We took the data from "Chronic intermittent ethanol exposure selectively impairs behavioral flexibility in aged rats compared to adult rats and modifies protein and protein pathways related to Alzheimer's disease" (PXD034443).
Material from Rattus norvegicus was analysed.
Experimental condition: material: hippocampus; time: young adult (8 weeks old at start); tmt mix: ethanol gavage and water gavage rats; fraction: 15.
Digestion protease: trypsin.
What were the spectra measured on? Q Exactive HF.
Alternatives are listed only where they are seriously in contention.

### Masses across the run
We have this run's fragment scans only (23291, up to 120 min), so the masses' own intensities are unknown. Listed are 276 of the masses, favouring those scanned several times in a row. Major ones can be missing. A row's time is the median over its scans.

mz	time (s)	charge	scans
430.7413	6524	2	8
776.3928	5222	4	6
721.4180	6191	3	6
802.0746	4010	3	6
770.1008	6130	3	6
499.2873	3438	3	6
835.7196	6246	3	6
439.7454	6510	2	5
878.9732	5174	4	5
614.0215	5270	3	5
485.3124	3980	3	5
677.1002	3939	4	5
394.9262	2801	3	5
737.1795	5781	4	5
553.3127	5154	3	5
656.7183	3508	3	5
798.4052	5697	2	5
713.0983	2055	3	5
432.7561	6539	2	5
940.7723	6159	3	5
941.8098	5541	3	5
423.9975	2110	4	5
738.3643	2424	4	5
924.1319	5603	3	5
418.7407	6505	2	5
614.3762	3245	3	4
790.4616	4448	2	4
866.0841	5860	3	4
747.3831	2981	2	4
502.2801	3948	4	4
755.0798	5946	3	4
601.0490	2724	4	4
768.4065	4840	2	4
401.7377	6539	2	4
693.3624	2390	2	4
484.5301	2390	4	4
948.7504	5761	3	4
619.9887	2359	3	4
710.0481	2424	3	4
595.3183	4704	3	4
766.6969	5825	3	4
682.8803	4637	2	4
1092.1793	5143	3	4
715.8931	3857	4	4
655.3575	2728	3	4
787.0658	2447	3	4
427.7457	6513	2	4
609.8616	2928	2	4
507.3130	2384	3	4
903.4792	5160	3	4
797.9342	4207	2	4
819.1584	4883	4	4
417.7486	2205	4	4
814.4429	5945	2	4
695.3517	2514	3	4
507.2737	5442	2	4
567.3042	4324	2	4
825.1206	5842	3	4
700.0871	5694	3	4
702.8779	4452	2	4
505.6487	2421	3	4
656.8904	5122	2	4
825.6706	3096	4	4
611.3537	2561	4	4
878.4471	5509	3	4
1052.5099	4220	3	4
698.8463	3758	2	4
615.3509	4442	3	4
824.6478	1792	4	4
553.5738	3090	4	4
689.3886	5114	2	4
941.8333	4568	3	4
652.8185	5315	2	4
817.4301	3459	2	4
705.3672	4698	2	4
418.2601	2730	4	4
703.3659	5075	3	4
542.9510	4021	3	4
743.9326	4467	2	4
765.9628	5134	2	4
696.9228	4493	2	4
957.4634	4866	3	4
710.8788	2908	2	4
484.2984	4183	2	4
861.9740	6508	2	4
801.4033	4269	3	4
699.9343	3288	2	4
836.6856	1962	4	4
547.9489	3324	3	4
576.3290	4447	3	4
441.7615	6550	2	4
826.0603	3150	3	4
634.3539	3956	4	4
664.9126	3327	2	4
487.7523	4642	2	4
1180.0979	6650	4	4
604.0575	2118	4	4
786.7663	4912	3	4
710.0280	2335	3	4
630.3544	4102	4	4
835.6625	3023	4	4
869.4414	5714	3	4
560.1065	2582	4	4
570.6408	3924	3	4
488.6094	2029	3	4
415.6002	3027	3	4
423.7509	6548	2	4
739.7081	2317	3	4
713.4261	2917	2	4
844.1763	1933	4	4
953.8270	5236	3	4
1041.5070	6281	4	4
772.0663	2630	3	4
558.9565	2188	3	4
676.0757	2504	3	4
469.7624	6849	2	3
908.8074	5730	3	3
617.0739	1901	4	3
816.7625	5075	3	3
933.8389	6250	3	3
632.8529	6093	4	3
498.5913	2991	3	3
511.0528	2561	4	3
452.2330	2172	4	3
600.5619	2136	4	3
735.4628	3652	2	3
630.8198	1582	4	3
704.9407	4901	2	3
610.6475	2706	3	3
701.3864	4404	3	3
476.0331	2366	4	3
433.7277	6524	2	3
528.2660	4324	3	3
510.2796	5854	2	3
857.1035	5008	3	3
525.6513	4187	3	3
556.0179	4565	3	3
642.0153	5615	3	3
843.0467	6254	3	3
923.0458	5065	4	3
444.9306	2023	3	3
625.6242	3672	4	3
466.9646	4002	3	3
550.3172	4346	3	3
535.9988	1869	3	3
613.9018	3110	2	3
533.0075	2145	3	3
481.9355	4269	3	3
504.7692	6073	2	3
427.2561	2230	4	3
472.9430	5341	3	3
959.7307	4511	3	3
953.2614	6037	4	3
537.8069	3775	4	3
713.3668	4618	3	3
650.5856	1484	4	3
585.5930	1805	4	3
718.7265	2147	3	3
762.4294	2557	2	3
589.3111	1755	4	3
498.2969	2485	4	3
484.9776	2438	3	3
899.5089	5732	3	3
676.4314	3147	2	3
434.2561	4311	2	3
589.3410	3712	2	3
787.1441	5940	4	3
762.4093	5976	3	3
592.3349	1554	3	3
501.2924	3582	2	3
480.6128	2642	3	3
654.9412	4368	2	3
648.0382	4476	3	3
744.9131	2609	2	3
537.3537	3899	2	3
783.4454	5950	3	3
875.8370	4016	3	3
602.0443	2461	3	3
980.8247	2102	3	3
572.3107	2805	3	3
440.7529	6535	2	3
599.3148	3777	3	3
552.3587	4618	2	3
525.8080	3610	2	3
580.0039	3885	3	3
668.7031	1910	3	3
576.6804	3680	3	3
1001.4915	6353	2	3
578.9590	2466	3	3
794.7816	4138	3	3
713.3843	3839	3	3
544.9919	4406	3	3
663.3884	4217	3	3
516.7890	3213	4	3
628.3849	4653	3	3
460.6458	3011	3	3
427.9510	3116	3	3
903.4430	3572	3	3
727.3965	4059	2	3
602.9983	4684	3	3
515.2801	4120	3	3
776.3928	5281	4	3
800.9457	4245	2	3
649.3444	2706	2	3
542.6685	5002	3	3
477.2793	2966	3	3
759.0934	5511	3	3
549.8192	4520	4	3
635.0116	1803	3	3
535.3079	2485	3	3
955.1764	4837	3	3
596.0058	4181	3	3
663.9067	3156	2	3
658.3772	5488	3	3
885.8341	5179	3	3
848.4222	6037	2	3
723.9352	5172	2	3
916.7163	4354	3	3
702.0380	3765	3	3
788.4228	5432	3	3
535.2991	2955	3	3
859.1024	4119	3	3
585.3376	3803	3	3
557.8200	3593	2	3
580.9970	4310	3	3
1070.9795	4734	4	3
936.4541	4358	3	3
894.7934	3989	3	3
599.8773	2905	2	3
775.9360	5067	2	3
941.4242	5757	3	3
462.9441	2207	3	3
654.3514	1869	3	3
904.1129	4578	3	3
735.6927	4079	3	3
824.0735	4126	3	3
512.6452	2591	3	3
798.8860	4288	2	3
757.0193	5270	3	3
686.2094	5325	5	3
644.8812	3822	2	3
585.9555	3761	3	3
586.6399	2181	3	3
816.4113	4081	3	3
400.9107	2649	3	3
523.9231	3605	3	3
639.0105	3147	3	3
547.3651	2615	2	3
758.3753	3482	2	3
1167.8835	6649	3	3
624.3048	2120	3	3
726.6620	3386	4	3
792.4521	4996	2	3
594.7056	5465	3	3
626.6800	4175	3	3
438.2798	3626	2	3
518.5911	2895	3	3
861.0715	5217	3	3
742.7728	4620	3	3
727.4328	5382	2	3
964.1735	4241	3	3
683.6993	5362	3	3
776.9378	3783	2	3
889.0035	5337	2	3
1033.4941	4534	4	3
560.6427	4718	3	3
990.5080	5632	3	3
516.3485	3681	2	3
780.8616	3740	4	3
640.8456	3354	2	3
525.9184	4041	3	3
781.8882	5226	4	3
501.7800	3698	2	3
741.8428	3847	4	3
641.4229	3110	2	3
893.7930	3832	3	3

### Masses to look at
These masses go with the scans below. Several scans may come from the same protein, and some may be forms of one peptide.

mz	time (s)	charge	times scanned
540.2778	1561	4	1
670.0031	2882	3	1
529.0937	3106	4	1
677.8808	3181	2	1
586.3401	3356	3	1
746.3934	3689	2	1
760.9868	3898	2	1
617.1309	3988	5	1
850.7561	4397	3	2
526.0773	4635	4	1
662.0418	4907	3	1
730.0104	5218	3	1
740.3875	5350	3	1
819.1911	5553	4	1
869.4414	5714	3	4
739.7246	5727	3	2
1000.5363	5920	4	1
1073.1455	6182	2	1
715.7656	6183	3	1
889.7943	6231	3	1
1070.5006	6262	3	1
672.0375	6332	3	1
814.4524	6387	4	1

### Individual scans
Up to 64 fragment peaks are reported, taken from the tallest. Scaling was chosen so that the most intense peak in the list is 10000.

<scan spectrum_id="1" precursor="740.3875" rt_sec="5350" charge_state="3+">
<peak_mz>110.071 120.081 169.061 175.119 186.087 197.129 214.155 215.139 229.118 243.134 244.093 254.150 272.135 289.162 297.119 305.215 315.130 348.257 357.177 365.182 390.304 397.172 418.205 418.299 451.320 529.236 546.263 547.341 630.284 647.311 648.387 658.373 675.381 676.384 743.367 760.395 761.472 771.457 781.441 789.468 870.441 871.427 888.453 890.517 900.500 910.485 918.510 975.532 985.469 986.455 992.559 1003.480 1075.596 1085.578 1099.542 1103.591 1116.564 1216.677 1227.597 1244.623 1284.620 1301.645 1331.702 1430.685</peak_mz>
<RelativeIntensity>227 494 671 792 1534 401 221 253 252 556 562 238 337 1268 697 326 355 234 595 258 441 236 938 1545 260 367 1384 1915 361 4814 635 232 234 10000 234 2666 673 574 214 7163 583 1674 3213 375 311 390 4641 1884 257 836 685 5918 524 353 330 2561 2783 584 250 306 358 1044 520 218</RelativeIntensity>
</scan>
Labelled peaks:
y_1	175.119
y_2	289.162
y_3	418.205
y_4	546.263
y_5	647.311
y_6	760.395
y_7	888.453
y_8	1003.480
y_9	1116.564
y_10	1244.623
y_11	1301.645
y_12	1430.685
b_1	418.299
b_2	547.341
b_3	676.384
b_4	789.468
b_5	918.510
b_6	975.532
b_7	1103.591
b_8	1216.677
b_9	1331.702
y_2-NH3	272.135
y_4-NH3	529.236
y_5-NH3	630.284
y_6-NH3	743.367
y_7-H2O	870.441
y_7-NH3	871.427
y_8-H2O	985.469
y_8-NH3	986.455
y_9-NH3	1099.542
y_10-NH3	1227.597
y_11-NH3	1284.620
b_3-H2O	658.373
b_4-H2O	771.457
b_5-H2O	900.500
b_7-H2O	1085.578
a_1	390.304
a_3	648.387
a_4	761.472
a_5	890.517
a_7	1075.596
int. GQ	186.087
int. LT-H2O	197.129
int. LT	215.139
int. LD	229.118
int. EL	243.134
int. DQ	244.093
int. EGQ-H2O	297.119
int. EGQ	315.130
int. QLD	357.177
cleaved tag	305.215
Peptide matches:
1) (+304.21)-IEELEGQLDQLTQENR, 0.99
From: IQ motif and Sec7 domain ArfGEF 2 (Iqsec2, A0A8I6GKX8)

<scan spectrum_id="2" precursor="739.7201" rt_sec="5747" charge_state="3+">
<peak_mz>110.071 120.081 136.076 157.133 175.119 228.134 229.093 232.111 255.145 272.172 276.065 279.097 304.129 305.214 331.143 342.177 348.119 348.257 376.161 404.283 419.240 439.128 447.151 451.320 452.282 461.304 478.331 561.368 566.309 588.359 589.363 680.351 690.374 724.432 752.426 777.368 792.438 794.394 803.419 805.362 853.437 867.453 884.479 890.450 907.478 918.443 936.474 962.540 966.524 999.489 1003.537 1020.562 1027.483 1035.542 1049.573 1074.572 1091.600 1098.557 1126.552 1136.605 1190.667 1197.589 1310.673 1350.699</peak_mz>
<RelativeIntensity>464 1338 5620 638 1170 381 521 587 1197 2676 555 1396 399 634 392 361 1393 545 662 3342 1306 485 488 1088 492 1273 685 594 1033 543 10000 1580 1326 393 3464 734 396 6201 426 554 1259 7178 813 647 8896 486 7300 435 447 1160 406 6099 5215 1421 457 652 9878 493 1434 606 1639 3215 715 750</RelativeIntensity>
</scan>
Labelled peaks:
y_1	175.119
y_2	272.172
y_3	419.240
y_4	566.309
y_5	680.351
y_6	794.394
y_7	907.478
y_8	1020.562
y_9	1091.600
y_10	1190.667
y_11	1350.699
b_1	404.283
b_2	461.304
b_3	589.363
b_4	752.426
b_5	867.453
b_6	1027.483
b_7	1126.552
b_8	1197.589
b_9	1310.673
y_2-NH3	255.145
y_6-NH3	777.368
y_7-NH3	890.450
y_8-NH3	1003.537
y_9-NH3	1074.572
a_3	561.368
a_4	724.432
a_6	999.489
a_7	1098.557
int. IN	228.134
int. NN	229.093
int. DC(+57.02)	276.065
int. YD	279.097
int. C(+57.02)VA	331.143
int. INN	342.177
int. NNF	376.161
int. YDC(+57.02)	439.128
imm. F	120.081
imm. Y	136.076
cleaved tag	305.214
Peptide matches:
1) (+304.21)-VGQYDC(+57.02)VAIINNFFPR, 0.99
From: Ankyrin repeat and MYND domain containing 2 (Ankmy2, A0ABK0LW01)

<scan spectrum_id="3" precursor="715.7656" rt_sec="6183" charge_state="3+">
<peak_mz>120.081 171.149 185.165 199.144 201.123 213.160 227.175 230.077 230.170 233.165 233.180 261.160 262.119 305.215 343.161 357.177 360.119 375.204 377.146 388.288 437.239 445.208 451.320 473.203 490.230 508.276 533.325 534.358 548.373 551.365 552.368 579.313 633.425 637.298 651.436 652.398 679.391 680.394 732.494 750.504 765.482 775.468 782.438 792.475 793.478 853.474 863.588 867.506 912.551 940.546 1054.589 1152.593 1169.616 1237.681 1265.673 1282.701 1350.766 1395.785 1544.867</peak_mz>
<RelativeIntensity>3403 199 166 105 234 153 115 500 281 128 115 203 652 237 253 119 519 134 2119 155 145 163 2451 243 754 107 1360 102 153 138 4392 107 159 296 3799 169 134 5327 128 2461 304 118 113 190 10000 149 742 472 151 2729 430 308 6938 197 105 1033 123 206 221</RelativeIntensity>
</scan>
Labelled peaks:
y_1	451.320
y_2	552.368
y_3	651.436
y_4	750.504
y_5	863.588
b_2	533.325
b_3	680.394
b_4	793.478
b_5	940.546
b_6	1054.589
b_7	1169.616
b_8	1282.701
b_9	1395.785
y_2-H2O	534.358
y_3-H2O	633.425
y_4-H2O	732.494
b_4-H2O	775.468
b_7-NH3	1152.593
b_8-NH3	1265.673
a_3	652.398
a_4	765.482
a_5	912.551
int. VV-CO	171.149
int. LV-CO	185.165
int. VV	199.144
int. VT	201.123
int. LV	213.160
int. LL	227.175
int. ND	230.077
int. FL-CO	233.165
int. FL	261.160
int. FN	262.119
int. NDL	343.161
int. LFN	375.204
int. FND	377.146
int. LFND	490.230
imm. F	120.081
cleaved tag	305.215
Peptide matches:
1) (+304.21)-EVFLFNDLLVVTK(+304.21), 0.99
From: IQ motif and Sec7 domain ArfGEF 2 (Iqsec2, A0A8I6GKX8)

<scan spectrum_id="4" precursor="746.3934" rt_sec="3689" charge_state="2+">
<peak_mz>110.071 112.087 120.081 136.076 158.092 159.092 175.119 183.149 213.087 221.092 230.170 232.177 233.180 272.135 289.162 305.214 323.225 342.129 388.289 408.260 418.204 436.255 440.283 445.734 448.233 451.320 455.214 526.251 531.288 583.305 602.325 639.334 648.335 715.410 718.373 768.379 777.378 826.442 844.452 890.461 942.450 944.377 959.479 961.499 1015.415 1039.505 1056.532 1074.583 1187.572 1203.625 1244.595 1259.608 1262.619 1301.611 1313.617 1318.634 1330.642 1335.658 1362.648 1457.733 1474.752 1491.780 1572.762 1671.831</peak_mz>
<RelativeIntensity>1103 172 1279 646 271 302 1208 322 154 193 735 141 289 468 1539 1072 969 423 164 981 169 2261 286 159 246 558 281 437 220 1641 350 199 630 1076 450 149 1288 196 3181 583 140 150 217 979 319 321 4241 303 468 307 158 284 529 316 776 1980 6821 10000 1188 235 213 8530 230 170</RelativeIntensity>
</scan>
Labelled peaks:
y_1	175.119
y_2	289.162
y_3	418.204
y_4	531.288
y_5	602.325
y_6	715.410
y_7	844.452
y_8	959.479
y_9	1056.532
b_1	436.255
b_3	648.335
b_4	777.378
b_5	890.461
b_6	961.499
b_7	1074.583
b_8	1203.625
y_1-NH3	158.092
y_2-NH3	272.135
y_7-H2O	826.442
y_8-NH3	942.450
y_9-NH3	1039.505
a_1	408.260
precursor	1491.780
int. PDE	342.129
int. PDEL	455.214
int. PDELA	526.251
int. PDELAL	639.334
imm. R-NH3	112.087
cleaved tag	305.214
Peptide matches:
1) (+304.21)-MPDELALENR, 0.99
From: La ribonucleoprotein 4 (Larp4, A0A8I6ABX4)

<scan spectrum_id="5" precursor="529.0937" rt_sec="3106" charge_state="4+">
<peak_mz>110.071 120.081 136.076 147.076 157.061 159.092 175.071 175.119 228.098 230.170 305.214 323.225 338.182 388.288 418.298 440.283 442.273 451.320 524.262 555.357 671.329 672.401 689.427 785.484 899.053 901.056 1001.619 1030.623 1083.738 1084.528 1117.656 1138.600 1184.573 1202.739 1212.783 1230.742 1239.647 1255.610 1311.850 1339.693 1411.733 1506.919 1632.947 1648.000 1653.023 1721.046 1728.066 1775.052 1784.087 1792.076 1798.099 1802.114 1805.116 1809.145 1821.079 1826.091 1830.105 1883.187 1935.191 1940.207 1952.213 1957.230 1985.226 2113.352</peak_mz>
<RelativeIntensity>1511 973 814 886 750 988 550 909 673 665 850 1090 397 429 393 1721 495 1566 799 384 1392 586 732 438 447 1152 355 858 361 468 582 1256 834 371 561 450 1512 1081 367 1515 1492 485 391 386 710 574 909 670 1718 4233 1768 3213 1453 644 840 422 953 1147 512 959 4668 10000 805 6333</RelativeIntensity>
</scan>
Labelled peaks:
y_1	451.320
y_4	1083.738
y_5	1212.783
y_6	1311.850
b_3	689.427
b_6	1030.623
b_7	1117.656
b_8	1230.742
b_3-NH3	672.401
b_4-NH3	785.484
a_8	1202.739
precursor	2113.352
cleaved tag	305.214
Peptide matches:
1) (+304.21)-RVELVESLK(+304.21)K(+304.21), 0.90
From: Lipid droplet-regulating VLDL assembly factor AUP1 (Aup1, A1L134)

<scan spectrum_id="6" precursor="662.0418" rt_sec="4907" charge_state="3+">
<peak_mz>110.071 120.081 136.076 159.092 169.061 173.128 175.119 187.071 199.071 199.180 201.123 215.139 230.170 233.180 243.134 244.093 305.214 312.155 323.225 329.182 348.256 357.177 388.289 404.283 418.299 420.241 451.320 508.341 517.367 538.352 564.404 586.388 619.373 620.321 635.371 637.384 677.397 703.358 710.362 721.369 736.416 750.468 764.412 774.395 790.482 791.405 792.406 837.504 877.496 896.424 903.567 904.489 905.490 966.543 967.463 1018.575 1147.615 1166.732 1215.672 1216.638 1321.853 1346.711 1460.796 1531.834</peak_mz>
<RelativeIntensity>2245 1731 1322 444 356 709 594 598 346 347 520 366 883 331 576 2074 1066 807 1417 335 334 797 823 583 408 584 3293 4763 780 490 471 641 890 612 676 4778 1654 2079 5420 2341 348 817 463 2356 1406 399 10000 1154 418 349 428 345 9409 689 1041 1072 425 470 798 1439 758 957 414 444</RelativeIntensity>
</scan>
Labelled peaks:
y_1	451.320
y_2	508.341
y_3	637.384
y_4	750.468
y_5	837.504
y_6	966.543
b_3	620.321
b_4	721.369
b_5	792.406
b_6	905.490
b_7	1018.575
b_8	1147.615
y_3-H2O	619.373
b_4-H2O	703.358
b_5-H2O	774.395
b_9-H2O	1216.638
a_5	764.412
a_6	877.496
int. EG-H2O	169.061
int. SI-CO	173.128
int. EG	187.071
int. SI	201.123
int. IE-CO	215.139
int. IE	243.134
cleaved tag	305.214
Peptide matches:
1) (+304.21)-GEETALIESIEGK(+304.21), 0.99
From: NADH dehydrogenase [ubiquinone] flavoprotein 1, mitochondrial (Ndufv1, A0A8I6ALF5)

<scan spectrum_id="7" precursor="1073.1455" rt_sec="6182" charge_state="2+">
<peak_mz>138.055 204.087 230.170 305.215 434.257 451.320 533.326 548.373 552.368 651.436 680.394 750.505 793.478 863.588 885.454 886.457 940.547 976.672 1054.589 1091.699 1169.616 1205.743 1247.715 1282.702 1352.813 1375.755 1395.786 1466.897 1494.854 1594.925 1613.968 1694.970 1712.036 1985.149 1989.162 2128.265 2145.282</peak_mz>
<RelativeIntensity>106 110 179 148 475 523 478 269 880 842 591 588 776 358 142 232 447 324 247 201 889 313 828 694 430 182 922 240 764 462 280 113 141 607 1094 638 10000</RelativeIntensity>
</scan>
The same neutral mass as scan 3, at another charge and at about the same time. Recurring here: scan 3's b_7, b_8, b_9, y_1, y_2, y_3, y_4 and y_5.
Labelled peaks:
y_1	451.320
y_2	552.368
y_3	651.436
y_4	750.505
y_5	863.588
y_6	976.672
y_7	1091.699
y_8	1205.743
y_9	1352.813
y_12	1712.036
b_1	434.257
b_2	533.326
b_3	680.394
b_4	793.478
b_5	940.547
b_6	1054.589
b_7	1169.616
b_8	1282.702
b_9	1395.786
b_10	1494.854
b_12	1694.970
precursor	2145.282
cleaved tag	305.215
Peptide matches:
1) (+304.21)-EVFLFNDLLVVTK(+304.21), 0.99
From: IQ motif and Sec7 domain ArfGEF 2 (Iqsec2, A0A8I6GKX8)

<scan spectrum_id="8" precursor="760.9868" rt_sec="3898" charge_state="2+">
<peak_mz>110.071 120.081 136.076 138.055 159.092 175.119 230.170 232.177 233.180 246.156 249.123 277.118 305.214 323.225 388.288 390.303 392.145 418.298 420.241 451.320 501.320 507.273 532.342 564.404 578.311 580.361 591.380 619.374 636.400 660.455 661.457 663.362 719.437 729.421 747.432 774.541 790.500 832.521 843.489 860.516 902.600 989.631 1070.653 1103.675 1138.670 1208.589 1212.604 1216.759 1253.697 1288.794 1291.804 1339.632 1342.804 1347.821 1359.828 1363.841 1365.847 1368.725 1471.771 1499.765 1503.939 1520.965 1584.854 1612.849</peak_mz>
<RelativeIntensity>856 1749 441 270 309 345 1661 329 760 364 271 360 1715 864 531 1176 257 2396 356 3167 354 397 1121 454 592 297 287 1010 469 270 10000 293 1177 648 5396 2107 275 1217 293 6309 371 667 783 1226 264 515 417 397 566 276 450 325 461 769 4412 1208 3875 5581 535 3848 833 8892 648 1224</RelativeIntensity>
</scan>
Labelled peaks:
y_1	451.320
y_2	564.404
y_3	661.457
y_4	774.541
y_5	902.600
y_6	989.631
y_7	1103.675
b_1	418.298
b_2	532.342
b_3	619.374
b_4	747.432
b_5	860.516
b_7	1070.653
b_4-H2O	729.421
b_5-NH3	843.489
a_1	390.303
a_3	591.380
a_4	719.437
a_5	832.521
precursor	1520.965
cleaved tag	305.214
Peptide matches:
1) (+304.21)-INSQLPLK(+304.21), 0.99
From: Dephospho-CoA kinase domain-containing protein (Dcakd, Q6AY55)

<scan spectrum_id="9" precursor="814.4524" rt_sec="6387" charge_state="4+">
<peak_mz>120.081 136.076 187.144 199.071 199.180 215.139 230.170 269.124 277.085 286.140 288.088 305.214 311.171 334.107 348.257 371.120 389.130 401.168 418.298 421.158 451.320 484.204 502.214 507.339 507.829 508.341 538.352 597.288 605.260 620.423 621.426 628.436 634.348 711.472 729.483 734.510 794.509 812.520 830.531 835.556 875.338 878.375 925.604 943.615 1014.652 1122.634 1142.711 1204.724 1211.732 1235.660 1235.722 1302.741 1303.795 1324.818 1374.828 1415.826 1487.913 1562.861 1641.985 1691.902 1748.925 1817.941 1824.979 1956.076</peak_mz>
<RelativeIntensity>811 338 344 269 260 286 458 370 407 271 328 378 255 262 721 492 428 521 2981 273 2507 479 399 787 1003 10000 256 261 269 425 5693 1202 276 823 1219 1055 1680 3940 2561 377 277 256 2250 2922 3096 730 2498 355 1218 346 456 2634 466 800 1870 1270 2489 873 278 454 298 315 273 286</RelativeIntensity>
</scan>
Labelled peaks:
y_1	451.320
y_2	508.341
y_3	621.426
y_4	734.510
y_5	835.556
y_8	1122.634
y_9	1235.722
b_1	418.298
b_3	628.436
b_4	729.483
b_5	830.531
b_6	943.615
b_7	1014.652
b_8	1142.711
b_9	1302.741
b_10	1415.826
b_11	1562.861
b_12	1691.902
b_13	1748.925
b_4-H2O	711.472
b_5-H2O	812.520
b_6-H2O	925.604
b_14-H2O	1817.941
b_16-CH4SO	1956.076
int. LT-CO	187.144
int. LT	215.139
int. M(+15.99)E	277.085
int. LGD	286.140
int. M(+15.99)EG	334.107
int. GDDT	389.130
int. LGDD	401.168
int. C(+57.02)LM(+15.99)	421.158
cleaved tag	305.214
Peptide matches:
1) (+304.21)-LPLTTLAQC(+57.02)LM(+15.99)EGSAILGDDTLLGK(+304.21), 0.99
From: Rho GTPase-activating protein 44 (Arhgap44, F1LQX4)

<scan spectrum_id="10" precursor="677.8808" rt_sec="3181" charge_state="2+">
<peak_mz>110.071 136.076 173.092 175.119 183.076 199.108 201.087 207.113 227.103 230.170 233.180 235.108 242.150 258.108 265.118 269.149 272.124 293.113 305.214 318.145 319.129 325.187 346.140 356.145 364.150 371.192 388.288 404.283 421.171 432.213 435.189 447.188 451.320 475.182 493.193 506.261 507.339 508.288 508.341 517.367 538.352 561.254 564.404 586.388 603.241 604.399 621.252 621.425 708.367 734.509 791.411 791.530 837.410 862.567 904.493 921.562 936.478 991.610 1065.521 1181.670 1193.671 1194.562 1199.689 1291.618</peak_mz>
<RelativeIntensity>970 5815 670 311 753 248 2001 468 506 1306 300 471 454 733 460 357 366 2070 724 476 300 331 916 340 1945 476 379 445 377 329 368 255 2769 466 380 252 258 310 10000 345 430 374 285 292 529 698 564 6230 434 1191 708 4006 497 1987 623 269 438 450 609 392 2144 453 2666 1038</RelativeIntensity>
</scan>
Labelled peaks:
y_1	451.320
y_2	508.341
y_3	621.425
y_4	734.509
y_5	791.530
y_6	862.567
y_7	991.610
b_2	201.087
b_3	364.150
b_4	493.193
b_6	621.252
y_3-NH3	604.399
b_2-H2O	183.076
b_3-H2O	346.140
b_4-H2O	475.182
b_6-H2O	603.241
a_2	173.092
int. AY-CO	207.113
int. AY	235.108
int. AGL	242.150
int. EAG	258.108
int. YE-CO	265.118
int. YE	293.113
int. EAGL	371.192
int. YEAG	421.171
int. AYEA	435.189
imm. Y	136.076
cleaved tag	305.214
Peptide matches:
1) EAYEAGLIGK(+304.21), 0.99
From: NADH dehydrogenase [ubiquinone] flavoprotein 1, mitochondrial (Ndufv1, A0A8I6ALF5)

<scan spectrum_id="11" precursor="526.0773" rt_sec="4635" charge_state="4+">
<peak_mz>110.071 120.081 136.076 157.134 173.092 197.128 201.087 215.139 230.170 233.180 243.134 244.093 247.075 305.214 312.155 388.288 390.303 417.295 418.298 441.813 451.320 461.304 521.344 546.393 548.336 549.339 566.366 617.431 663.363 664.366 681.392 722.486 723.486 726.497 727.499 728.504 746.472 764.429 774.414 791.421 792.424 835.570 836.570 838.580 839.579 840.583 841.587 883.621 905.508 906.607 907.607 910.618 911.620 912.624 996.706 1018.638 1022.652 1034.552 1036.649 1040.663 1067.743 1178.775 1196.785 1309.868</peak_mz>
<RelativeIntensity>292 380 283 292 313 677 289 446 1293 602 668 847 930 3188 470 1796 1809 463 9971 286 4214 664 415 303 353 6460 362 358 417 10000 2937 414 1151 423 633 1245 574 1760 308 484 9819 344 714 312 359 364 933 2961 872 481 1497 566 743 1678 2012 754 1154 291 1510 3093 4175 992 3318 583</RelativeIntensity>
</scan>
Labelled peaks:
y_1	451.320
y_2	883.621
y_3	996.706
y_4	1067.743
y_5	1196.785
y_6	1309.868
b_1	418.298
b_2	549.339
b_3	664.366
b_4	792.424
b_5	905.508
b_6	1034.552
y_5-H2O	1178.775
b_4-H2O	774.414
a_1	390.303
a_2	521.344
a_4	764.429
int. EA-CO	173.092
int. EA	201.087
int. LE-CO	215.139
int. LE	243.134
int. DQ	244.093
int. MD	247.075
int. LK(+304.21)	546.393
int. ALK(+304.21)	617.431
int. EALK(+304.21)	746.472
cleaved tag	305.214
Peptide matches:
1) (+304.21)-LMDQLEALK(+304.21)K(+304.21), 0.99
From: Vacuolar protein sorting-associated protein VTA1 homolog (Vta1, A6JP73)

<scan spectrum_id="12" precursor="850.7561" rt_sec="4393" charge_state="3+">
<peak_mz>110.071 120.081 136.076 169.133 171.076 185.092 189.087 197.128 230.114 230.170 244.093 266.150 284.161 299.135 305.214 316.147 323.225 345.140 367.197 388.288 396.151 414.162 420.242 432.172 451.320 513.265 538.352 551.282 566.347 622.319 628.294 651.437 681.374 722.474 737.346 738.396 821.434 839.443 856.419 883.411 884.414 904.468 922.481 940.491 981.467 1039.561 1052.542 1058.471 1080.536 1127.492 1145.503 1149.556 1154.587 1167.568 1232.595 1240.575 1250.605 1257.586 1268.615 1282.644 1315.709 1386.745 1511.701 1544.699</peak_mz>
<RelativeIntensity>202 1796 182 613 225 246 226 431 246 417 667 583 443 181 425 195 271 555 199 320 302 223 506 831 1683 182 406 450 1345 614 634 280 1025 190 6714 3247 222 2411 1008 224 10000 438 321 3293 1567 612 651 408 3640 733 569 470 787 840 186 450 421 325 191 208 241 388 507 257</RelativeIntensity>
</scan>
Labelled peaks:
y_1	451.320
y_2	566.347
y_3	681.374
y_4	738.396
y_5	839.443
y_6	940.491
y_7	1039.561
y_8	1154.587
y_9	1282.644
b_1	420.242
b_2	551.282
b_3	622.319
b_4	737.346
b_5	884.414
b_6	981.467
b_7	1080.536
b_8	1167.568
b_9	1268.615
b_11	1511.701
y_5-H2O	821.434
y_6-H2O	922.481
b_8-H2O	1149.556
b_9-H2O	1250.605
a_5	856.419
a_7	1052.542
int. PV-CO	169.133
int. ST-H2O	171.076
int. ST	189.087
int. PV	197.128
int. TQ	230.114
int. QD	244.093
int. PVS-H2O	266.150
int. PVS	284.161
int. TQD	345.140
int. STQD	432.172
int. PVSTQ	513.265
int. PVSTQD	628.294
imm. F	120.081
cleaved tag	305.214
Peptide matches:
1) (+304.21)-DMADFPVSTQDVTTGDDK(+304.21), 0.99
From: RALBP1 associated Eps domain containing 2 (Reps2, A0A8I6G7F0)

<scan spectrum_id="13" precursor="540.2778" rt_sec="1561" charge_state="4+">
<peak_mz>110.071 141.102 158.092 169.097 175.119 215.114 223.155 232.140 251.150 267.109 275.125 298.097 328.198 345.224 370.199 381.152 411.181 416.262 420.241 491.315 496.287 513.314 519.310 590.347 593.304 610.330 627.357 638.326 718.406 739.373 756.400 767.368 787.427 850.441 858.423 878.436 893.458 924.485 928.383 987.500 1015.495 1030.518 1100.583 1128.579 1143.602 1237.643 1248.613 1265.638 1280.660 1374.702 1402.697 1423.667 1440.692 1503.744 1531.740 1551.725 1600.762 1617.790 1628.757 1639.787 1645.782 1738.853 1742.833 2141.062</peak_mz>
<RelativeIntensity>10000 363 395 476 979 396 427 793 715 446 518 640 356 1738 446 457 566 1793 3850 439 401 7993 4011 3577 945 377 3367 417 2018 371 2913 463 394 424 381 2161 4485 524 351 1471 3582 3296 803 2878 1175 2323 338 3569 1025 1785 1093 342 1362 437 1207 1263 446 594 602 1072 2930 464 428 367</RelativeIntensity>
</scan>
Labelled peaks:
y_1	175.119
y_2	232.140
y_3	345.224
y_4	416.262
y_5	513.314
y_6	627.357
y_7	756.400
y_8	893.458
y_9	1030.518
y_10	1143.602
y_11	1280.660
y_12	1440.692
y_14	1639.787
y_15	1738.853
b_1	420.241
b_2	519.310
b_3	590.347
b_4	718.406
b_5	878.436
b_6	1015.495
b_7	1128.579
b_8	1265.638
b_9	1402.697
b_10	1531.740
b_11	1645.782
b_12	1742.833
y_1-NH3	158.092
y_2-NH3	215.114
y_3-NH3	328.198
y_5-NH3	496.287
y_6-NH3	610.330
y_7-NH3	739.373
y_12-NH3	1423.667
y_13-NH3	1551.725
b_8-NH3	1248.613
b_11-NH3	1628.757
a_2	491.315
a_5	850.441
a_6	987.500
a_7	1100.583
a_8	1237.643
a_9	1374.702
a_10	1503.744
a_11	1617.790
int. PA-CO	141.102
int. PA	169.097
int. HL-CO	223.155
int. HL	251.150
int. HE	267.109
int. HH	275.125
int. C(+57.02)H	298.097
int. HEN	381.152
int. C(+57.02)HL	411.181
imm. H	110.071
Peptide matches:
1) (+304.21)-DVAQC(+57.02)HLHHENPALGR, 0.99
From: IQ motif and Sec7 domain ArfGEF 2 (Iqsec2, A0A8I6GKX8)

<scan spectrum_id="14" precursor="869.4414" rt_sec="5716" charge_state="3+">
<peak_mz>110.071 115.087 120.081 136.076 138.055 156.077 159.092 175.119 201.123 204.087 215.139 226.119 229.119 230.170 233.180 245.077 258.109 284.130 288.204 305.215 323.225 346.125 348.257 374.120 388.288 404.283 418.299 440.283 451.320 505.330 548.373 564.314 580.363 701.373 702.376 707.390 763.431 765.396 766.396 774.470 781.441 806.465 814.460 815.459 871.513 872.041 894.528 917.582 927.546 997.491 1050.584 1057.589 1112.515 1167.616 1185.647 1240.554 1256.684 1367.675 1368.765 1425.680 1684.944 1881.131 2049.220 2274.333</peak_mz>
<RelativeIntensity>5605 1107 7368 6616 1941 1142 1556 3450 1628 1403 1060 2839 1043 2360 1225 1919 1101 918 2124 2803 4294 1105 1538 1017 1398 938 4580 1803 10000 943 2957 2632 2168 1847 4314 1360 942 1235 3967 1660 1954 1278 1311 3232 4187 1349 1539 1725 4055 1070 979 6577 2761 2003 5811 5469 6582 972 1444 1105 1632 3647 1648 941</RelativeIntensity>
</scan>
Labelled peaks:
y_1	175.119
y_2	288.204
y_4	564.314
y_5	701.373
y_6	814.460
y_7	927.546
y_11	1368.765
b_1	418.299
y_9-NH3	1167.616
int. TED	346.125
int. EDE	374.120
imm. H	110.071
imm. F	120.081
cleaved tag	305.215
Peptide matches:
1) (+304.21)-LC(+57.02)GETEDELAQELIHFELR, 0.90
From: Rho GTPase-activating protein 44 (Arhgap44, F1LQX4)

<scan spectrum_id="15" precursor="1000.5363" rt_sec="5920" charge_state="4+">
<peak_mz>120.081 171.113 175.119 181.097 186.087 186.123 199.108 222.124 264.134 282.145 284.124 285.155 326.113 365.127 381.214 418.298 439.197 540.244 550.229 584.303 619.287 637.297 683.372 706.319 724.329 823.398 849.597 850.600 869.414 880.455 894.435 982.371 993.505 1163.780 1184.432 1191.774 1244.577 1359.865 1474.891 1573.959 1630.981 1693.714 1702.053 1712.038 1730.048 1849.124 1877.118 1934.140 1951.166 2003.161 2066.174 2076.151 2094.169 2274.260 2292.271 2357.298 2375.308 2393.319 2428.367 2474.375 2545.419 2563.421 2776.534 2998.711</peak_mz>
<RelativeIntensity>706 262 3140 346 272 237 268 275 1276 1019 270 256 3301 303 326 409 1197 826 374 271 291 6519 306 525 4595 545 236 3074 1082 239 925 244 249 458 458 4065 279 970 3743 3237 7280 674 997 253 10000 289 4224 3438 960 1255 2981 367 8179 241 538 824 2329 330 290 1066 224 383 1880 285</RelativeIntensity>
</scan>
Labelled peaks:
y_1	175.119
y_2	326.113
y_3	439.197
y_4	540.244
y_5	637.297
y_6	724.329
y_7	823.398
y_8	894.435
y_9	993.505
b_1	418.298
b_2	850.600
b_5	1191.774
b_7	1359.865
b_8	1474.891
b_9	1573.959
b_10	1630.981
b_11	1730.048
b_12	1877.118
b_13	1934.140
b_14	2094.169
b_16	2292.271
b_17	2393.319
b_19	2563.421
b_21	2776.534
y_5-H2O	619.287
y_6-H2O	706.319
b_11-H2O	1712.038
b_14-H2O	2076.151
b_16-H2O	2274.260
b_17-H2O	2375.308
b_18-H2O	2474.375
b_19-H2O	2545.419
a_5	1163.780
a_11	1702.053
a_12	1849.124
a_14	2066.174
int. VA	171.113
int. PT-H2O	181.097
int. AN	186.087
int. PT	199.108
int. PAD	284.124
int. VAN	285.155
int. FGC(+57.02)	365.127
int. PTTVAN	584.303
imm. F	120.081
Peptide matches:
1) (+304.21)-LK(+304.21)PPFPADVGVFGC(+57.02)PTTVANVETVAVSPTIC(+47.98)R, 0.90
From: NADH dehydrogenase [ubiquinone] flavoprotein 1, mitochondrial (Ndufv1, A0A8I6ALF5)

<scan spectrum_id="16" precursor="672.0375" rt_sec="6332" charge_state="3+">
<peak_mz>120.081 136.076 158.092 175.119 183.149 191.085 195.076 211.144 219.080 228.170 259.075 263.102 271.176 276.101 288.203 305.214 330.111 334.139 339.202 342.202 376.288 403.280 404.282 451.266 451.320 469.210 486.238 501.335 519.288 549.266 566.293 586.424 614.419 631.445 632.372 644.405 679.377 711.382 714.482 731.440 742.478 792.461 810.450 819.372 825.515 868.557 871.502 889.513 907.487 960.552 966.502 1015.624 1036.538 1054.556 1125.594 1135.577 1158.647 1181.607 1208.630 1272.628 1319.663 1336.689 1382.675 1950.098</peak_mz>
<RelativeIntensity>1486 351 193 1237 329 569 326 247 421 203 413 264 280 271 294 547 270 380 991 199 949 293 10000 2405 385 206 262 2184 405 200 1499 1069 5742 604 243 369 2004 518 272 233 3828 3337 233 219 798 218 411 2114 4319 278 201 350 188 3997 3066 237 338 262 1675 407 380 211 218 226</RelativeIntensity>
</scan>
Labelled peaks:
y_1	175.119
y_2	288.203
y_3	451.266
y_4	566.293
y_5	679.377
y_6	792.461
y_7	907.487
y_8	1054.556
y_9	1125.594
y_10	1272.628
b_1	404.282
b_2	501.335
b_3	614.419
b_4	742.478
b_5	889.513
b_6	960.552
y_1-NH3	158.092
y_2-NH3	271.176
y_4-NH3	549.266
y_8-H2O	1036.538
y_10-CH4SO	1208.630
y_11-CH4SO	1336.689
y_11-H2O	1382.675
b_5-CH4SO	825.515
b_5-H2O	871.502
b_8-CH4SO	1158.647
a_1	376.288
a_3	586.424
a_4	714.482
int. PL-CO	183.149
int. M(+15.99)A-CO	191.085
int. PL	211.144
int. M(+15.99)A	219.080
int. FD	263.102
int. QM(+15.99)	276.101
int. AFD	334.139
int. PLQ	339.202
int. DLI	342.202
int. PLQM(+15.99)	486.238
imm. F	120.081
imm. Y	136.076
cleaved tag	305.214
Peptide matches:
1) (+304.21)-VPLQM(+15.99)AFDLIDYLR, 0.99
From: Leucyl-cystinyl aminopeptidase (Lnpep, P97629)

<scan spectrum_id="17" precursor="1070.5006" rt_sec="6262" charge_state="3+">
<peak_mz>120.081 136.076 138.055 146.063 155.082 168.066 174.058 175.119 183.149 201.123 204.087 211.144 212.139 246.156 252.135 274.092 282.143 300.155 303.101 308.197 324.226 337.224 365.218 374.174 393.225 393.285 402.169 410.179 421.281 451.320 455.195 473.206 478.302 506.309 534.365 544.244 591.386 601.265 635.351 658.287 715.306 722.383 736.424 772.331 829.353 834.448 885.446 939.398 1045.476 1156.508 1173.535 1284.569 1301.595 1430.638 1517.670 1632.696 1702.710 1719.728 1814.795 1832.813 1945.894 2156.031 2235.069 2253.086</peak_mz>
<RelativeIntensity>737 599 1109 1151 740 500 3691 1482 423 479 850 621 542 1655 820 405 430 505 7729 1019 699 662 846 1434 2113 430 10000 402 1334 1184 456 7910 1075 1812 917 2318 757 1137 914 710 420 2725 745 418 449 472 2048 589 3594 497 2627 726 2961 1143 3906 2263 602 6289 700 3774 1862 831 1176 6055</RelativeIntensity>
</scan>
Labelled peaks:
y_1	175.119
y_2	246.156
y_3	393.225
y_4	506.309
y_5	635.351
y_6	722.383
y_7	885.446
y_8	1045.476
y_9	1173.535
y_10	1301.595
y_11	1430.638
y_12	1517.670
y_13	1632.696
y_14	1719.728
y_15	1832.813
y_16	1945.894
y_18	2156.031
y_19	2253.086
b_1	174.058
b_2	303.101
b_3	402.169
b_4	473.206
b_5	544.244
b_6	601.265
b_7	658.287
b_8	715.306
b_9	772.331
b_10	829.353
y_9-NH3	1156.508
y_10-NH3	1284.569
y_14-NH3	1702.710
y_15-H2O	1814.795
y_19-H2O	2235.069
b_4-H2O	455.195
b_12-H2O	939.398
a_1	146.063
a_3	374.174
int. GP	155.082
int. PL-CO	183.149
int. LS	201.123
int. PL	211.144
int. GPP	252.135
int. EVA-H2O	282.143
int. EVA	300.155
int. PPL	308.197
int. PLL	324.226
int. GPPL	365.218
int. PPLL	421.281
int. PPLLL	534.365
imm. F	120.081
imm. Y	136.076
Peptide matches:
1) (+42.01)-MEVAAGGGGGAGPPLLLSDSEQQC(+57.02)YSELFAR, 0.99
From: RALBP1 associated Eps domain containing 2 (Reps2, A0A8I6G7F0)

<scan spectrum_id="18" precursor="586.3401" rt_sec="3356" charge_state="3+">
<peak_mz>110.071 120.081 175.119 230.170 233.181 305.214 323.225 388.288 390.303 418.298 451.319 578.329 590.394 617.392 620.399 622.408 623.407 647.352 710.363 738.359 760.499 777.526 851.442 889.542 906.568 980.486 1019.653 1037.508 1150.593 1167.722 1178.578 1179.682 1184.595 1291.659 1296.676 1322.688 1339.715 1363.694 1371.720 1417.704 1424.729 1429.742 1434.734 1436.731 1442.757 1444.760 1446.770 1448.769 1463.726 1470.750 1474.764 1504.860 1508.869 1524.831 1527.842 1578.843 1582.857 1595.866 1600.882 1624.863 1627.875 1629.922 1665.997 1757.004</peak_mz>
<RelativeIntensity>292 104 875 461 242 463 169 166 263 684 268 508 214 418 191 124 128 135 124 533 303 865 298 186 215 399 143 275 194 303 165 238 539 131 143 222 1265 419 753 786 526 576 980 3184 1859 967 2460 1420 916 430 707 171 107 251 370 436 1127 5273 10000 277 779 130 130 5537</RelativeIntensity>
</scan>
Labelled peaks:
y_1	175.119
y_4	777.526
y_5	906.568
y_6	1019.653
y_7	1179.682
y_8	1339.715
b_1	418.298
b_2	578.329
b_3	738.359
b_4	851.442
b_5	980.486
b_6	1037.508
b_7	1150.593
y_2-NH3	590.394
y_4-NH3	760.499
y_5-NH3	889.542
y_8-NH3	1322.688
a_1	390.303
a_3	710.363
precursor	1757.004
cleaved tag	305.214
Peptide matches:
1) (+304.21)-IC(+57.02)C(+57.02)LEGLK(+304.21)R, 0.90
From: Voltage-dependent calcium channel gamma-8 subunit (Cacng8, Q8VHW5)

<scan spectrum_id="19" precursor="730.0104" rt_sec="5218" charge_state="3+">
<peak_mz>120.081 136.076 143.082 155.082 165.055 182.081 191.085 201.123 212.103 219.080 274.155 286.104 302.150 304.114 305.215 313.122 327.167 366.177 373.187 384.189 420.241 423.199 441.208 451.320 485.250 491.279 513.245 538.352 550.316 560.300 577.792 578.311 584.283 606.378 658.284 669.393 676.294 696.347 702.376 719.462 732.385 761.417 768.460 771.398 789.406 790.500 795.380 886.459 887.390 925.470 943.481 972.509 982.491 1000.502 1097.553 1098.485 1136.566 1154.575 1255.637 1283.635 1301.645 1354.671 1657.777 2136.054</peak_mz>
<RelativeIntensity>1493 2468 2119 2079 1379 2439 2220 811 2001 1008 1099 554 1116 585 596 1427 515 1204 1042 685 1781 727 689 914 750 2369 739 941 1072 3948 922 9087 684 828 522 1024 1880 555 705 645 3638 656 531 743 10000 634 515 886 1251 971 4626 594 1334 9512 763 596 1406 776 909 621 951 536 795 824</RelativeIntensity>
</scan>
Labelled peaks:
y_1	182.081
y_2	313.122
y_8	887.390
b_1	420.241
b_2	491.279
b_3	578.311
b_5	732.385
b_6	789.406
b_7	886.459
b_8	943.481
b_9	1000.502
b_10	1097.553
b_11	1154.575
b_12	1301.645
b_3-H2O	560.300
b_6-H2O	771.398
b_8-H2O	925.470
b_9-H2O	982.491
b_11-H2O	1136.566
b_12-H2O	1283.635
b_13-H2O	1354.671
b_16-H2O	1657.777
a_3	550.316
a_9	972.509
int. PG	155.082
int. SM-CO	191.085
int. IS	201.123
int. PGG	212.103
int. SM	219.080
int. STD-H2O	286.104
int. PGF	302.150
int. STD	304.114
int. PGGPG	366.177
int. PGFA	373.187
int. PGGPGG	423.199
int. PGGPGF	513.245
imm. F	120.081
imm. Y	136.076
cleaved tag	305.215
Peptide matches:
1) (+304.21)-DASPGGPGGPGFASTDISMY, 0.99
From: Voltage-dependent calcium channel gamma-8 subunit (Cacng8, Q8VHW5)

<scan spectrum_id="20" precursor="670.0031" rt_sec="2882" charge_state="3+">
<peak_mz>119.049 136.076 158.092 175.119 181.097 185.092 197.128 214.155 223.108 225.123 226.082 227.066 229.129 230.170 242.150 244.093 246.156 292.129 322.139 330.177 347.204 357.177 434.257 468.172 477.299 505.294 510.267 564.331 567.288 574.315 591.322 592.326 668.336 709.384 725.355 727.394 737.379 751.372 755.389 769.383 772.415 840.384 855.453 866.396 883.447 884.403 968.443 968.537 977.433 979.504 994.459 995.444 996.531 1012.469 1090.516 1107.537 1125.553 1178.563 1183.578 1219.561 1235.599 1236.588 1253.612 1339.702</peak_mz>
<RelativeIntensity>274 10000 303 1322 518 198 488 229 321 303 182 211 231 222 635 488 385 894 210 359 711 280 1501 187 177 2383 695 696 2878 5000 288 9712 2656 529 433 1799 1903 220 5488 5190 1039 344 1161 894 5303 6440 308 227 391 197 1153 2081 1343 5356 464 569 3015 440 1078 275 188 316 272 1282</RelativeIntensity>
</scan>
Labelled peaks:
y_1	175.119
y_2	246.156
y_3	347.204
y_4	510.267
y_5	567.288
y_6	668.336
y_7	769.383
y_8	884.403
y_9	1012.469
y_10	1125.553
y_11	1253.612
b_1	434.257
b_2	505.294
b_3	592.326
b_4	755.389
b_5	883.447
b_6	996.531
y_1-NH3	158.092
y_2-NH3	229.129
y_3-NH3	330.177
y_7-H2O	751.372
y_8-H2O	866.396
y_9-H2O	994.459
y_9-NH3	995.444
y_10-H2O	1107.537
y_11-H2O	1235.599
y_11-NH3	1236.588
b_3-H2O	574.315
b_4-H2O	737.379
b_6-NH3	979.504
a_2	477.299
a_3	564.331
a_4	727.394
a_5	855.453
a_6	968.537
int. QL-CO	214.155
int. QL	242.150
int. QD	244.093
int. YQ	292.129
int. ASY	322.139
int. LQD	357.177
imm. Y	136.076
Peptide matches:
1) (+304.21)-EASYQLQDTTGYTAR, 0.99
From: IQ motif and Sec7 domain ArfGEF 2 (Iqsec2, A0A8I6GKX8)

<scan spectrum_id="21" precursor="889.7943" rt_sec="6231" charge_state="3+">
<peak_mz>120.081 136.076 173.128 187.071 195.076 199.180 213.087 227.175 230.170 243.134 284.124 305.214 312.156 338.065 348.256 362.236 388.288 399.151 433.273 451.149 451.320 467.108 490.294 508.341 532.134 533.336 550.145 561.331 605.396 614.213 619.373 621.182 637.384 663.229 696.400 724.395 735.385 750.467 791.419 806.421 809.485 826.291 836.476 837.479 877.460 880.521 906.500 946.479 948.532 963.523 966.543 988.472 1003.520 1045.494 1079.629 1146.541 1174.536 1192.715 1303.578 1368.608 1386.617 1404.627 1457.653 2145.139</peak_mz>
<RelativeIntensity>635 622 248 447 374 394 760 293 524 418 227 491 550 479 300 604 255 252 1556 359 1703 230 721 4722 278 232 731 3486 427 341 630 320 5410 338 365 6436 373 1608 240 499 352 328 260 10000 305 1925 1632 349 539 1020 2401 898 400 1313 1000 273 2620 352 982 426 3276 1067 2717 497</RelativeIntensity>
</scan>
Against scan 6, this peptide measures about 683.26 Da heavier. Recurring here: scan 6's y_1, y_2, y_3, y_4 and y_6. Shifted by that mass: scan 6's b_3 to 1303.578 (b_10 here), b_4 to 1404.627 (b_11 here).
Labelled peaks:
y_1	451.320
y_2	508.341
y_3	637.384
y_4	750.467
y_6	966.543
y_7	1079.629
y_8	1192.715
b_1	362.236
b_2	433.273
b_3	490.294
b_4	561.331
b_5	724.395
b_6	837.479
b_7	988.472
b_8	1045.494
b_9	1174.536
b_10	1303.578
b_11	1404.627
y_3-H2O	619.373
y_6-H2O	948.532
b_11-H2O	1386.617
b_12-H2O	1457.653
a_4	533.336
a_5	696.400
a_6	809.485
a_9	1146.541
int. GE	187.071
int. LI-CO	199.180
int. LI	227.175
int. IE	243.134
int. C(+47.98)GE	338.065
int. IC(+47.98)GE	451.149
int. C(+47.98)GEE	467.108
imm. Y	136.076
cleaved tag	305.214
Peptide matches:
1) (+304.21)-GAGAYIC(+47.98)GEETALIESIEGK(+304.21), 0.90
From: NADH dehydrogenase [ubiquinone] flavoprotein 1, mitochondrial (Ndufv1, A0A8I6ALF5)

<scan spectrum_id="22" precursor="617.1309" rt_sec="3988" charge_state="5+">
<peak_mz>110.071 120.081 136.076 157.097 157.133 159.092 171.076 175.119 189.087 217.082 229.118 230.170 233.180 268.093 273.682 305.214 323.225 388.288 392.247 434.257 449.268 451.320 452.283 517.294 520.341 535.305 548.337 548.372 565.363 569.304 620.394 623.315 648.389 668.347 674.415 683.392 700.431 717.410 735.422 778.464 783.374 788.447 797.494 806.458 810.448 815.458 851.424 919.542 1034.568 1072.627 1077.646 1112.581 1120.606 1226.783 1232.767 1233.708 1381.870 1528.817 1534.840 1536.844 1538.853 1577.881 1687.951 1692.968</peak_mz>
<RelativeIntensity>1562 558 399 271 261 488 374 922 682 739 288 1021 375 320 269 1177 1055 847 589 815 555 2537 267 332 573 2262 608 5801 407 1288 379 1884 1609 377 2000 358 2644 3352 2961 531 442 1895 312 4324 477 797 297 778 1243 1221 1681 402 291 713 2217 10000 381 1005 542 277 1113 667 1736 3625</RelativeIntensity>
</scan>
Labelled peaks: none
Peptide matches: unidentified

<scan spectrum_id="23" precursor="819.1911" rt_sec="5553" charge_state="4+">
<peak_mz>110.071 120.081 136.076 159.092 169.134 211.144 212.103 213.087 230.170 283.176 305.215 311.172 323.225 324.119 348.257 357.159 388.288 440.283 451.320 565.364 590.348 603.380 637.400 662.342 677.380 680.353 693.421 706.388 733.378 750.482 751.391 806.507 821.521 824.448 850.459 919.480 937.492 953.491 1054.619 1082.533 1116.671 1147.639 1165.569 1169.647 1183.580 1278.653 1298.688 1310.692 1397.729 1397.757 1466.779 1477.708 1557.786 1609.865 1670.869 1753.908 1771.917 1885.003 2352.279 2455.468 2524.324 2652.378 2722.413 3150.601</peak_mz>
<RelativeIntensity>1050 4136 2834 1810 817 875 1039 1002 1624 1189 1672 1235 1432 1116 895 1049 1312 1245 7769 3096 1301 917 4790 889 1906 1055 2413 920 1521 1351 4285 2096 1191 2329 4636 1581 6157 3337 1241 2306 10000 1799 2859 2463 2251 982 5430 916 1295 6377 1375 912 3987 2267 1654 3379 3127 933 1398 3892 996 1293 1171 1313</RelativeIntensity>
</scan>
Labelled peaks:
y_1	451.320
y_2	565.364
y_3	693.421
y_4	806.507
y_8	1116.671
b_4	680.353
b_5	751.391
b_6	850.459
b_7	937.492
b_9	1147.639
b_10	1310.692
b_11	1397.729
b_4-H2O	662.342
b_5-H2O	733.378
b_7-H2O	919.480
int. PGG	212.103
int. PGGV	311.172
imm. F	120.081
imm. Y	136.076
cleaved tag	305.215
Peptide matches:
1) (+304.21)-NSSSAVSPLYSPVSFC(+57.02)GIPGGVLQNK(+304.21), 0.90
From: WD repeat domain 11 (Wdr11, A0A8I6ACB1)

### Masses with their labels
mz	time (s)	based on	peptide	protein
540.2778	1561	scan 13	(+304.21)-DVAQC(+57.02)HLHHENPALGR	Iqsec2
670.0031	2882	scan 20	(+304.21)-EASYQLQDTTGYTAR	Iqsec2
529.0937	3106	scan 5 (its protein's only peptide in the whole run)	(+304.21)-RVELVESLK(+304.21)K(+304.21)	Aup1 (rests on one peptide)
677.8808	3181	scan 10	EAYEAGLIGK(+304.21)	Ndufv1
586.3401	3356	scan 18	(+304.21)-IC(+57.02)C(+57.02)LEGLK(+304.21)R	Cacng8
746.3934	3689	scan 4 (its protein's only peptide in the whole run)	(+304.21)-MPDELALENR	Larp4 (rests on one peptide)
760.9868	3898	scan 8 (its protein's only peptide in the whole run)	(+304.21)-INSQLPLK(+304.21)	Dcakd (rests on one peptide)
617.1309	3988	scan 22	unassigned	-
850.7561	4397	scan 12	(+304.21)-DMADFPVSTQDVTTGDDK(+304.21)	Reps2
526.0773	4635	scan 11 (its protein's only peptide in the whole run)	(+304.21)-LMDQLEALK(+304.21)K(+304.21)	Vta1 (rests on one peptide)
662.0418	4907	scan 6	(+304.21)-GEETALIESIEGK(+304.21)	Ndufv1
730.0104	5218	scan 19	(+304.21)-DASPGGPGGPGFASTDISMY	Cacng8
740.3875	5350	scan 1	(+304.21)-IEELEGQLDQLTQENR	Iqsec2
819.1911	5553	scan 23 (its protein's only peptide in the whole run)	(+304.21)-NSSSAVSPLYSPVSFC(+57.02)GIPGGVLQNK(+304.21)	Wdr11 (rests on one peptide)
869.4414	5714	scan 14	(+304.21)-LC(+57.02)GETEDELAQELIHFELR	Arhgap44
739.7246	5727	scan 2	(+304.21)-VGQYDC(+57.02)VAIINNFFPR	Ankmy2
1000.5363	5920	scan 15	(+304.21)-LK(+304.21)PPFPADVGVFGC(+57.02)PTTVANVETVAVSPTIC(+47.98)R	Ndufv1
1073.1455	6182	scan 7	(+304.21)-EVFLFNDLLVVTK(+304.21)	Iqsec2
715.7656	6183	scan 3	(+304.21)-EVFLFNDLLVVTK(+304.21)	Iqsec2
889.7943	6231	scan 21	(+304.21)-GAGAYIC(+47.98)GEETALIESIEGK(+304.21)	Ndufv1
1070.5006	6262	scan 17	(+42.01)-MEVAAGGGGGAGPPLLLSDSEQQC(+57.02)YSELFAR	Reps2
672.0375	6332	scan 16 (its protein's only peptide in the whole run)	(+304.21)-VPLQM(+15.99)AFDLIDYLR	Lnpep (rests on one peptide)
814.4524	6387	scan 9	(+304.21)-LPLTTLAQC(+57.02)LM(+15.99)EGSAILGDDTLLGK(+304.21)	Arhgap44

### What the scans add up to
- Scans 1, 3, 7, 13 and 20: 4 peptides of IQ motif and Sec7 domain ArfGEF 2 (Iqsec2, A0A8I6GKX8). These scans cover residues 44-59, 136-150, 153-168 and 996-1008 of its 1488 residues.
- Scans 6, 10, 15 and 21: 4 peptides of NADH dehydrogenase [ubiquinone] flavoprotein 1, mitochondrial (Ndufv1, A0A8I6ALF5). These scans cover residues 175-184, 200-219 and 225-256 of its 464 residues.
- Scans 9 and 14: 2 peptides of Rho GTPase-activating protein 44 (Arhgap44, F1LQX4). These scans cover residues 69-93 and 97-115 of its 814 residues.
- Scans 12 and 17: 2 peptides of RALBP1 associated Eps domain containing 2 (Reps2, A0A8I6G7F0). These scans cover residues 1-31 and 396-413 of its 569 residues.
- Scans 18 and 19: 2 peptides of Voltage-dependent calcium channel gamma-8 subunit (Cacng8, Q8VHW5). These scans cover residues 89-97 and 288-307 of its 421 residues.